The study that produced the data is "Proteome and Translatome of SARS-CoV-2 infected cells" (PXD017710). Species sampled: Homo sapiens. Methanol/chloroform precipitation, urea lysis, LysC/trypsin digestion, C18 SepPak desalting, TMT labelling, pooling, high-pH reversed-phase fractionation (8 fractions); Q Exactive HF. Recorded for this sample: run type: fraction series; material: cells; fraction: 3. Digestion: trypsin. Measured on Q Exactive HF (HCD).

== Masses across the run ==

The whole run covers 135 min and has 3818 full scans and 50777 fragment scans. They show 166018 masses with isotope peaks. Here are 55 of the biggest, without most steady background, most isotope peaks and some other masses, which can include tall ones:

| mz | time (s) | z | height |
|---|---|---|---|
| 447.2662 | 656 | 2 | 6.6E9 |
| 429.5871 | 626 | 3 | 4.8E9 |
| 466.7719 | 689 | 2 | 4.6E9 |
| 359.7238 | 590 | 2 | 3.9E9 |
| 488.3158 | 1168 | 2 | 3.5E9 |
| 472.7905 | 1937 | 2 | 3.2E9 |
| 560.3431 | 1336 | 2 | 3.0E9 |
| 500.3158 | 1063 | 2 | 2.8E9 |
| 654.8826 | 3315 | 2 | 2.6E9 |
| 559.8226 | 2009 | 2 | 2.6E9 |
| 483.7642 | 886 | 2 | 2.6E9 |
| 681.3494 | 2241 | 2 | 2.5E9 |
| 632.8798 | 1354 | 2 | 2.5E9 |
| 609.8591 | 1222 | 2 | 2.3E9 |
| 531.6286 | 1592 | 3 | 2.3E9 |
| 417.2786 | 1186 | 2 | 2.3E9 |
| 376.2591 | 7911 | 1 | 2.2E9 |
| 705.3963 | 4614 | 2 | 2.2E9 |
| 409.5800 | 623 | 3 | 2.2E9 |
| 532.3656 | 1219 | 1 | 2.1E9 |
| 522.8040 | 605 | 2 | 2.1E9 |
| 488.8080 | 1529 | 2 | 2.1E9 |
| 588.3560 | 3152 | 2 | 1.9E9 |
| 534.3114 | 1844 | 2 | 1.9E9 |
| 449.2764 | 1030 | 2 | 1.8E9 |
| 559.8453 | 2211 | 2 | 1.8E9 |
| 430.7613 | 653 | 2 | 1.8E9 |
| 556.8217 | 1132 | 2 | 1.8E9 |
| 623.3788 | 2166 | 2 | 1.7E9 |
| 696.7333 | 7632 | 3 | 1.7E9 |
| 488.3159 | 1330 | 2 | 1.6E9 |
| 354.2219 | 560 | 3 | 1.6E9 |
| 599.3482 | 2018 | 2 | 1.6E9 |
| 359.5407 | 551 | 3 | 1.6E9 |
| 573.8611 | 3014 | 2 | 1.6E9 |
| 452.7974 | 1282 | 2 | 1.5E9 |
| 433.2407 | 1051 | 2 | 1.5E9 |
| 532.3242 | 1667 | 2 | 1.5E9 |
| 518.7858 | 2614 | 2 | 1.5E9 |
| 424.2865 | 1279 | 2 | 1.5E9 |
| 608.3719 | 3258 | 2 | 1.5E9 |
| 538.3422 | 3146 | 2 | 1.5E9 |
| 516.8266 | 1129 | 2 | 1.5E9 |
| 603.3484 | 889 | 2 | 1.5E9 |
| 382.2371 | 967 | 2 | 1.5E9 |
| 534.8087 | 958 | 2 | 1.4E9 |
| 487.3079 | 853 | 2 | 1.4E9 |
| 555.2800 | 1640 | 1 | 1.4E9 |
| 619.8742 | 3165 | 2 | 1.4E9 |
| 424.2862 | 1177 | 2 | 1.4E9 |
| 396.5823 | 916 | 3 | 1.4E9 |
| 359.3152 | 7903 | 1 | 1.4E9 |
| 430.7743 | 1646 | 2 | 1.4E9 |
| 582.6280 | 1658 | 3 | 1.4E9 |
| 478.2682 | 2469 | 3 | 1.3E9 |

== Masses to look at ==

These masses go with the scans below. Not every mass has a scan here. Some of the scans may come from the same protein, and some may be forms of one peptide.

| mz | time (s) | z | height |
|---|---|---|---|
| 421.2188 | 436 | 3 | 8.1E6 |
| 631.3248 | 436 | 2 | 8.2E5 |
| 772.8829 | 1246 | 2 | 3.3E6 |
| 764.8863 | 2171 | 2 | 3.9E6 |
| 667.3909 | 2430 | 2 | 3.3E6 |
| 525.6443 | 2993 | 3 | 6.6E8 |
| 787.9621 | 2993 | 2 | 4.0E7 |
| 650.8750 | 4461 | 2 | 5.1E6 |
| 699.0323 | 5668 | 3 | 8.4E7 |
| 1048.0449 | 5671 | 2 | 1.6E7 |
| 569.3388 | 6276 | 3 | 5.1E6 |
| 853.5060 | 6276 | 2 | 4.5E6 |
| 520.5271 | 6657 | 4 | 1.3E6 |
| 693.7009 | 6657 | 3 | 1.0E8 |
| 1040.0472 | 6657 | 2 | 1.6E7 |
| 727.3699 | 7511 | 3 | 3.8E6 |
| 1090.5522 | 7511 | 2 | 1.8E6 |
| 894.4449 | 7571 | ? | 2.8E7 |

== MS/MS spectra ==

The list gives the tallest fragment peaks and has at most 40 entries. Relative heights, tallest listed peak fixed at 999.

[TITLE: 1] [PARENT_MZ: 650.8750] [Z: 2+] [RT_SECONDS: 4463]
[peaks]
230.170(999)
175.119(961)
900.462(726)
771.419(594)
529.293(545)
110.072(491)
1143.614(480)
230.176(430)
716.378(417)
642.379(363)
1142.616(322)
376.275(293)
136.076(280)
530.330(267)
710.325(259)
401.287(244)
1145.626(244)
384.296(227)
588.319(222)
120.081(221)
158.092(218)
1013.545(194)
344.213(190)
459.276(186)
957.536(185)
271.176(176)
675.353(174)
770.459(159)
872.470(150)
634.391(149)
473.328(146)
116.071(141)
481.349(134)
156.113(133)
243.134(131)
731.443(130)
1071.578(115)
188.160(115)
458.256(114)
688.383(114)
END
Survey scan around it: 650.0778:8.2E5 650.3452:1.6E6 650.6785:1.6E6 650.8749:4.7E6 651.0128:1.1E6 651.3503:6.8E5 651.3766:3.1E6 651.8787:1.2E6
Peak assignments: 175.119 (y1), 401.287 (y3), 530.330 (y4), 957.536 (y9), 344.213 (b1), 458.256 (b3), 529.293 (b4), 642.379 (b5), 771.419 (b6), 900.462 (b7), 1013.545 (b8), 158.092 (y1-NH3), 271.176 (y2-NH3), 872.470 (a7), 243.134 (int(LE)), 230.170 (tag ion)
Putative IDs:
#1 [+229.1629]-NGGALEELIR (prob. 99%)
Protein: Dehydrogenase/reductase SDR family member 7B (DHRS7B, Q6IAN0)

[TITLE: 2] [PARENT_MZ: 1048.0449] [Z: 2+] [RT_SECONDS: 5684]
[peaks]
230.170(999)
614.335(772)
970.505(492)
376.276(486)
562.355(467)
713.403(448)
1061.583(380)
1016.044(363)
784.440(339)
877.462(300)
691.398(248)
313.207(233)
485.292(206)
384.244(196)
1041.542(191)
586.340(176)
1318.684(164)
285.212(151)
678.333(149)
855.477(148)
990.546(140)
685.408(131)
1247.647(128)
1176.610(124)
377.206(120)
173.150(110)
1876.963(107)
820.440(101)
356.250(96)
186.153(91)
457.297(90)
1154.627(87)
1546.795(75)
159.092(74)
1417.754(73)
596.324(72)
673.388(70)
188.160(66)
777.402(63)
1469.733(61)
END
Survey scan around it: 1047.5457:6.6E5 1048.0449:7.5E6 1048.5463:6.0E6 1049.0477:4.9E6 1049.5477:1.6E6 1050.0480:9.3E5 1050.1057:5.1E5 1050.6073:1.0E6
Peak assignments: 376.276 (y1), 562.355 (y2), 691.398 (y3), 820.440 (y4), 877.462 (y5), 990.546 (y6), 1061.583 (y7), 1176.610 (y8), 1247.647 (y9), 1318.684 (y10), 1417.754 (y11), 1546.795 (y12), 377.206 (b1), 678.333 (b4), 777.402 (b5), 673.388 (y3-H2O), 384.244 (b2-CH4SO), 485.292 (b3-CH4SO), 614.335 (b4-CH4SO), 713.403 (b5-CH4SO), 784.440 (b6-CH4SO), 855.477 (b7-CH4SO), 970.505 (b8-CH4SO), 1041.542 (b9-CH4SO), 1154.627 (b10-CH4SO), 1469.733 (b13-CH4SO), 1016.044 (precursor-CH4SO²⁺), 159.092 (Imm-W), 230.170 (tag ion)
Putative IDs:
#1 [+229.1629]-M[+15.9949]ATEVAADALGEEWK[+229.1629] (prob. 99%)
Protein: Small ribosomal subunit protein eS6 (RPS6, P62753)

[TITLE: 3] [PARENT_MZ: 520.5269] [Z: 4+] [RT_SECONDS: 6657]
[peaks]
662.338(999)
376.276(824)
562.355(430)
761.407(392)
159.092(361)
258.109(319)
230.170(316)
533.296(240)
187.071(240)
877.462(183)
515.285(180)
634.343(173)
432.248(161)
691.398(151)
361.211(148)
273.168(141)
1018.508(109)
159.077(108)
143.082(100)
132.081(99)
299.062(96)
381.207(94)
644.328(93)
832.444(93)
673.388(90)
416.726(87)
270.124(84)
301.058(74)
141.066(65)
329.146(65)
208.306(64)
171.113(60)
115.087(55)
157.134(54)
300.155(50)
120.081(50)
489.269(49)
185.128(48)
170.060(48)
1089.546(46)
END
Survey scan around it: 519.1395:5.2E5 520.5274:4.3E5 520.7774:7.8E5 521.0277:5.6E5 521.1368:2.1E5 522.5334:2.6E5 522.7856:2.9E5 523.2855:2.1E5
Relative to scan 2, the neutral mass is about 16.00 Da lighter. Shared peaks include that scan's y1, y2, y3 and y5. Shifted by that mass: that scan's b1 to 361.211, b4 to 662.338, b5 to 761.407.
Peak assignments: 376.276 (y1), 562.355 (y2), 691.398 (y3), 877.462 (y5), 361.211 (b1), 432.248 (b2), 533.296 (b3), 662.338 (b4), 761.407 (b5), 832.444 (b6), 1018.508 (b8), 1089.546 (b9), 273.168 (y2-NH3²⁺), 673.388 (y3-H2O), 515.285 (b3-H2O), 644.328 (b4-H2O), 634.343 (a4), 115.087 (int(AA-CO)), 143.082 (int(AA)), 157.134 (int(AL-CO)), 159.077 (int(AD-CO)), 171.113 (int(VA)), 185.128 (int(AL)), 187.071 (int(AD)), 258.109 (int(AAD)), 300.155 (int(EVA)), 329.146 (int(AADA)), 159.092 (Imm-W), 230.170 (tag ion)
Putative IDs:
#1 [+229.1629]-MATEVAADALGEEWK[+229.1629] (prob. 99%)
Protein: Small ribosomal subunit protein eS6 (RPS6, P62753)

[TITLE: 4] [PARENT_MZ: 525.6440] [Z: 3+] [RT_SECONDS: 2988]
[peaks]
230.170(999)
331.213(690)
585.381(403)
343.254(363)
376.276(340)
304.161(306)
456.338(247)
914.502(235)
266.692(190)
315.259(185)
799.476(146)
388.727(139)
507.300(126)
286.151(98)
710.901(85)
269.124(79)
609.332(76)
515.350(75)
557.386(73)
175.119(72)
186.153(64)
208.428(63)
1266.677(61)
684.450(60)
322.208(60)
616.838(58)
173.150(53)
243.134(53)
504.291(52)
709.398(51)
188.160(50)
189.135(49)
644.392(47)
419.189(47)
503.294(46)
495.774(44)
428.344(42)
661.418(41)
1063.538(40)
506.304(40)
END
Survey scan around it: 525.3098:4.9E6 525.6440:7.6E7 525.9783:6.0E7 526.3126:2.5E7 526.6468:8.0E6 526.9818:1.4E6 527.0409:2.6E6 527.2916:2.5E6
Peak assignments: 376.276 (y1), 266.692 (y2²⁺), 661.418 (y3), 331.213 (y3²⁺), 388.727 (y4²⁺), 495.774 (y6²⁺), 616.838 (y8²⁺), 343.254 (b1), 456.338 (b2), 585.381 (b3), 684.450 (b4), 799.476 (b5), 914.502 (b6), 515.350 (y2-NH3), 644.392 (y3-NH3), 322.208 (y3-H2O²⁺), 315.259 (a1), 428.344 (a2), 557.386 (a3), 243.134 (int(IE)), 286.151 (int(ER)), 230.170 (tag ion)
Putative IDs:
#1 [+229.1629]-LIEVDDERK[+229.1629] (prob. 99%)
Protein: Small ribosomal subunit protein eS6 (RPS6, P62753)

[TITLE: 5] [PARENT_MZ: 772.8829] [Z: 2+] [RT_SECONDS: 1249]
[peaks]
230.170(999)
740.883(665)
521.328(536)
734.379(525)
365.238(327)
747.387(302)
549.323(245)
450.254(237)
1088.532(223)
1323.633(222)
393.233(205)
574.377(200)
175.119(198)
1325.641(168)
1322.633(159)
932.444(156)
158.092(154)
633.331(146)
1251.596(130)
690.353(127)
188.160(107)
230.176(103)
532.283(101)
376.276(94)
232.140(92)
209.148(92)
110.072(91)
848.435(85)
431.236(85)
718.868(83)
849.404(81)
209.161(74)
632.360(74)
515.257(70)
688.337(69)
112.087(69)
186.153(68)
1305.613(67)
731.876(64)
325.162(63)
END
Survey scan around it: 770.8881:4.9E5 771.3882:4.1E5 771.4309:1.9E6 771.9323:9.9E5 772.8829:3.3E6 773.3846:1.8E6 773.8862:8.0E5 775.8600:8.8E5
Peak assignments: 175.119 (y1), 232.140 (y2), 431.236 (y4), 532.283 (y5), 633.331 (y6), 734.379 (y7), 849.404 (y8), 393.233 (b1), 450.254 (b2), 549.323 (b3), 158.092 (y1-NH3), 515.257 (y5-NH3), 932.444 (y9-CH4SO), 1088.532 (y11-CH4SO), 632.360 (b4-CH4SO), 747.387 (b5-CH4SO), 848.435 (b6-CH4SO), 365.238 (a1), 521.328 (a3), 740.883 (precursor-CH4SO²⁺), 112.087 (Imm-R-NH3), 230.170 (tag ion)
Putative IDs:
#1 [+229.1629]-YGVM[+15.9949]DTTTAQGR (prob. 99%)
Protein: Dehydrogenase/reductase SDR family member 7B (DHRS7B, Q6IAN0)

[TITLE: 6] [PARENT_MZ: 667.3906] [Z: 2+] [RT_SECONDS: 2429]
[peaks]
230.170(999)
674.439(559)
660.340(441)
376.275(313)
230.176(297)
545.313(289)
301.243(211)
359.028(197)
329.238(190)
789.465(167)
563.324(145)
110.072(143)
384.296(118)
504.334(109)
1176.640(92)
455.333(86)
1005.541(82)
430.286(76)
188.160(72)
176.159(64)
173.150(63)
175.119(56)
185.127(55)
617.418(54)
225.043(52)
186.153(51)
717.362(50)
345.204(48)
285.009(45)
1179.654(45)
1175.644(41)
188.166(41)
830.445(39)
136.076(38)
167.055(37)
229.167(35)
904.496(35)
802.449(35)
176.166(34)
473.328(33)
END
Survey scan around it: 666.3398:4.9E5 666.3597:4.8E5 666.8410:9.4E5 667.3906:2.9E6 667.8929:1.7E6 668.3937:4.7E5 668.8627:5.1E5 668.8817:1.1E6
Peak assignments: 376.275 (y1), 504.334 (y2), 617.418 (y3), 674.439 (y4), 789.465 (y5), 904.496 (y6), 1005.541 (y7), 329.238 (b1), 430.286 (b2), 545.313 (b3), 660.340 (b4), 717.362 (b5), 830.445 (b6), 301.243 (a1), 802.449 (a6), 230.170 (tag ion)
Putative IDs:
#1 [+229.1629]-VTDN[+0.9840]GLQK[+229.1629] (prob. 99%)
Protein: Hexokinase-2 (HK2, P52789)

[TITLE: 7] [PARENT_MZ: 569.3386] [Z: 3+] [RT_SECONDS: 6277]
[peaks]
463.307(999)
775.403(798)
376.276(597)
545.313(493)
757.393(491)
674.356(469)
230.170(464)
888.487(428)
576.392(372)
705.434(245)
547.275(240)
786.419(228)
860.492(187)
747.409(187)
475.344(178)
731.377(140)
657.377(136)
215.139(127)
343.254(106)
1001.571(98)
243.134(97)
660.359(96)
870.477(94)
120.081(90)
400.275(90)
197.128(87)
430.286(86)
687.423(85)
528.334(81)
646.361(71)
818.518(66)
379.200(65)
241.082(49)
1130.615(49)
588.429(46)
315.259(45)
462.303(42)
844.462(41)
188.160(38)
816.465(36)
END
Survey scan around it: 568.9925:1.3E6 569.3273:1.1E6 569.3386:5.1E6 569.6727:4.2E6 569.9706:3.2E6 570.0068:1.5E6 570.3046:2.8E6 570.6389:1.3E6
Peak assignments: 376.276 (y1), 463.307 (y2), 576.392 (y3), 705.434 (y4), 818.518 (y5), 343.254 (b1), 430.286 (b2), 545.313 (b3), 674.356 (b4), 775.403 (b5), 888.487 (b6), 1001.571 (b7), 1130.615 (b8), 687.423 (y4-H2O), 757.393 (b5-H2O), 870.477 (b6-H2O), 315.259 (a1), 646.361 (a4), 747.409 (a5), 860.492 (a6), 197.128 (int(TL-H2O)), 215.139 (int(TL)), 243.134 (int(LE)), 230.170 (tag ion)
Putative IDs:
#1 [+229.1629]-LSDETLLEISK[+229.1629] (prob. 99%)
Protein: Hexokinase-2 (HK2, P52789)

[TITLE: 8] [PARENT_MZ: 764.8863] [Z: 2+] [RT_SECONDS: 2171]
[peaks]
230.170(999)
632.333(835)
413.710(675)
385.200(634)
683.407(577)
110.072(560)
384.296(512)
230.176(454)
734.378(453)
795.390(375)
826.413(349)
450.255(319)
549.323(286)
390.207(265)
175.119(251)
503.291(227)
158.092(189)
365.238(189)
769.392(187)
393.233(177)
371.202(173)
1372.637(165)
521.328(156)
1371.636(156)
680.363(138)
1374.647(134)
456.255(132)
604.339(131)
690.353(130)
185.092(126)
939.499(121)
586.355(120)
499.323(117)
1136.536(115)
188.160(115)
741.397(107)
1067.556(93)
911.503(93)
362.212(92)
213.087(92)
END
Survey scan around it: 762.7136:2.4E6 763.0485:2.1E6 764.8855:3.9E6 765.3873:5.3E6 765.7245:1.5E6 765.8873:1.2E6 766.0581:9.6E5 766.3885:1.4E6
Compared with scan 5, this peptide measures about 15.99 Da lighter. Shared peaks include scan 5's b1, b2, b3, y1 and y7.
Peak assignments: 175.119 (y1), 734.378 (y7), 1136.536 (y11), 393.233 (b1), 450.255 (b2), 549.323 (b3), 680.363 (b4), 795.390 (b5), 158.092 (y1-NH3), 365.238 (a1), 521.328 (a3), 230.170 (tag ion)
Putative IDs:
#1 [+229.1629]-YGVMDTTTAQGR (prob. 99%)
Protein: Dehydrogenase/reductase SDR family member 7B (DHRS7B, Q6IAN0)

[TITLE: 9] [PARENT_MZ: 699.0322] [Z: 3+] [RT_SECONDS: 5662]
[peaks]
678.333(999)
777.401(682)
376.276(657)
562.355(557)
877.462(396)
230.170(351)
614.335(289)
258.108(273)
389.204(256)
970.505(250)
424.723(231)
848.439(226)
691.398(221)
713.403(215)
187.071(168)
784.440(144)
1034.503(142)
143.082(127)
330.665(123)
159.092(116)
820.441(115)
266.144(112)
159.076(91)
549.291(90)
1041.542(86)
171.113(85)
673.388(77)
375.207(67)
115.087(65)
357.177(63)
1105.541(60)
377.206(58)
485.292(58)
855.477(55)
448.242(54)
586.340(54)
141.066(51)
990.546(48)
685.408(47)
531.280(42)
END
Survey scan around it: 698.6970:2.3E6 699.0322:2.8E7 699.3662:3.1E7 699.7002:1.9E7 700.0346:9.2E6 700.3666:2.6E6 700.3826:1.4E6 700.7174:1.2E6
The same neutral mass as scan 2, at another charge and at about the same time. Shared peaks include scan 2's b4, b5, y1, y2, y3, y4, y5 and y6.
Peak assignments: 376.276 (y1), 562.355 (y2), 691.398 (y3), 820.441 (y4), 877.462 (y5), 990.546 (y6), 377.206 (b1), 448.242 (b2), 549.291 (b3), 678.333 (b4), 777.401 (b5), 848.439 (b6), 1034.503 (b8), 1105.541 (b9), 673.388 (y3-H2O), 485.292 (b3-CH4SO), 531.280 (b3-H2O), 614.335 (b4-CH4SO), 713.403 (b5-CH4SO), 784.440 (b6-CH4SO), 855.477 (b7-CH4SO), 970.505 (b8-CH4SO), 1041.542 (b9-CH4SO), 115.087 (int(AA-CO)), 143.082 (int(AA)), 159.076 (int(AD-CO)), 171.113 (int(VA)), 187.071 (int(AD)), 258.108 (int(AAD)), 357.177 (int(VAAD)), 159.092 (Imm-W), 230.170 (tag ion)
Putative IDs:
#1 [+229.1629]-M[+15.9949]ATEVAADALGEEWK[+229.1629] (prob. 99%)
Protein: Small ribosomal subunit protein eS6 (RPS6, P62753)

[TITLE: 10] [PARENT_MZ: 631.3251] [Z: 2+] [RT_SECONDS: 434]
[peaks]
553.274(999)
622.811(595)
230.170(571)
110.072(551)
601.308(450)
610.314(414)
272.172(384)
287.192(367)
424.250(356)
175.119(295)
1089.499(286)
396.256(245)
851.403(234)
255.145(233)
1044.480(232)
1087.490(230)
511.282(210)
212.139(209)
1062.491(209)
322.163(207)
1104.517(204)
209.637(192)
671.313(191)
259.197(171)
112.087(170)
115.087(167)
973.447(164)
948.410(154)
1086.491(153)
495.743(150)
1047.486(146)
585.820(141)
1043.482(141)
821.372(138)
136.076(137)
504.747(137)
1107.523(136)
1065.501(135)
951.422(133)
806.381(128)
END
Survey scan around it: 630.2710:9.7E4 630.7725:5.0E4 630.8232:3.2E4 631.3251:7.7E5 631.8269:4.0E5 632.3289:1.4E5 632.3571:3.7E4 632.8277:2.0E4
Peak assignments: 175.119 (y1), 272.172 (y2), 287.192 (b1), 424.250 (b2), 511.282 (b3), 671.313 (b4), 495.743 (b6²⁺), 255.145 (y2-NH3), 821.372 (y6-NH3), 973.447 (b6-NH3), 259.197 (a1), 396.256 (a2), 622.811 (precursor-NH3²⁺), 110.072 (Imm-H), 112.087 (Imm-R-NH3), 136.076 (Imm-Y), 230.170 (tag ion)
Putative IDs:
#1 [+229.1629]-GHSC[+57.0215]YRPR (prob. 99%)
Protein: Small ribosomal subunit protein eS6 (RPS6, P62753)

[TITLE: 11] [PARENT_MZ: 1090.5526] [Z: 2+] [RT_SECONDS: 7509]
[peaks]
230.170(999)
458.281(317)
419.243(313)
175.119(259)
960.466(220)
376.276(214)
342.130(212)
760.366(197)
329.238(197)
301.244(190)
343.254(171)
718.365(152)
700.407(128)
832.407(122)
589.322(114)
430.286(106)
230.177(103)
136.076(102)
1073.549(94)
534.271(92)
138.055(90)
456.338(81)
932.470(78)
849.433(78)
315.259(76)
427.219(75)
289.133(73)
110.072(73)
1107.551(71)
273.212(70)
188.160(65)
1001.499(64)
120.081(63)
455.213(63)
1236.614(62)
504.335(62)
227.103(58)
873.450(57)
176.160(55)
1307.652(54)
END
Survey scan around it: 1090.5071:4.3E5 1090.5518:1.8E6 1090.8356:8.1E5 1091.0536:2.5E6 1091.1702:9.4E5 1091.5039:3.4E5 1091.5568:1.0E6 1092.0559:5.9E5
Peak assignments: 175.119 (y1), 419.243 (y3), 534.271 (y4), 760.366 (y6), 873.450 (y7), 1107.551 (y9), 329.238 (b1), 458.281 (b2), 589.322 (b3), 718.365 (b4), 832.407 (b5), 960.466 (b6), 1073.549 (b7), 1236.614 (b8), 1307.652 (b9), 289.133 (y2-NH3), 301.244 (a1), 430.286 (a2), 932.470 (a6), 227.103 (int(PE)), 342.130 (int(PED)), 455.213 (int(IPED)), 136.076 (Imm-Y), 230.170 (tag ion)
Putative IDs:
#1 [+229.1629]-VEMENQIYAIPEDIMR (prob. 99%)
Protein: Hexokinase-2 (HK2, P52789)

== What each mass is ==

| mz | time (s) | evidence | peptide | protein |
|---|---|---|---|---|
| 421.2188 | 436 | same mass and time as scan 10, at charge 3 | [+229.1629]-GHSC[+57.0215]YRPR | RPS6 |
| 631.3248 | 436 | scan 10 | [+229.1629]-GHSC[+57.0215]YRPR | RPS6 |
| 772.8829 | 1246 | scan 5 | [+229.1629]-YGVM[+15.9949]DTTTAQGR | DHRS7B |
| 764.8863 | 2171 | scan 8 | [+229.1629]-YGVMDTTTAQGR | DHRS7B |
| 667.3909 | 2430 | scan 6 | [+229.1629]-VTDN[+0.9840]GLQK[+229.1629] | HK2 |
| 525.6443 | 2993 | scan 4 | [+229.1629]-LIEVDDERK[+229.1629] | RPS6 |
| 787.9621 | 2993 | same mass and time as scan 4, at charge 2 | [+229.1629]-LIEVDDERK[+229.1629] | RPS6 |
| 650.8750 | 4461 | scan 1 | [+229.1629]-NGGALEELIR | DHRS7B |
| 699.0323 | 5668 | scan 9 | [+229.1629]-M[+15.9949]ATEVAADALGEEWK[+229.1629] | RPS6 |
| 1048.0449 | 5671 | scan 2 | [+229.1629]-M[+15.9949]ATEVAADALGEEWK[+229.1629] | RPS6 |
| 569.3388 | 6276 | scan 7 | [+229.1629]-LSDETLLEISK[+229.1629] | HK2 |
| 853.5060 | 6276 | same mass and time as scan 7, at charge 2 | [+229.1629]-LSDETLLEISK[+229.1629] | HK2 |
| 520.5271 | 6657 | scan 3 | [+229.1629]-MATEVAADALGEEWK[+229.1629] | RPS6 |
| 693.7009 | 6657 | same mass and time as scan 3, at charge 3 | [+229.1629]-MATEVAADALGEEWK[+229.1629] | RPS6 |
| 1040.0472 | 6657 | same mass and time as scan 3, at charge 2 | [+229.1629]-MATEVAADALGEEWK[+229.1629] | RPS6 |
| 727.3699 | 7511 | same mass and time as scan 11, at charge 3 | [+229.1629]-VEMENQIYAIPEDIMR | HK2 |
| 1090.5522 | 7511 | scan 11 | [+229.1629]-VEMENQIYAIPEDIMR | HK2 |
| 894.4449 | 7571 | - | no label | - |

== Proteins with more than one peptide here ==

- Scans 1, 5 and 8: 2 peptides of Dehydrogenase/reductase SDR family member 7B (DHRS7B, Q6IAN0). These scans cover residues 85-94 and 256-267 of its 325 residues.
- Scans 2, 3, 4, 9 and 10: 3 peptides of Small ribosomal subunit protein eS6 (RPS6, P62753). These scans cover residues 15-23, 32-46 and 80-87 of its 249 residues.
- Scans 6, 7 and 11: 3 peptides of Hexokinase-2 (HK2, P52789). These scans cover residues 31-41 and 97-120 of its 917 residues.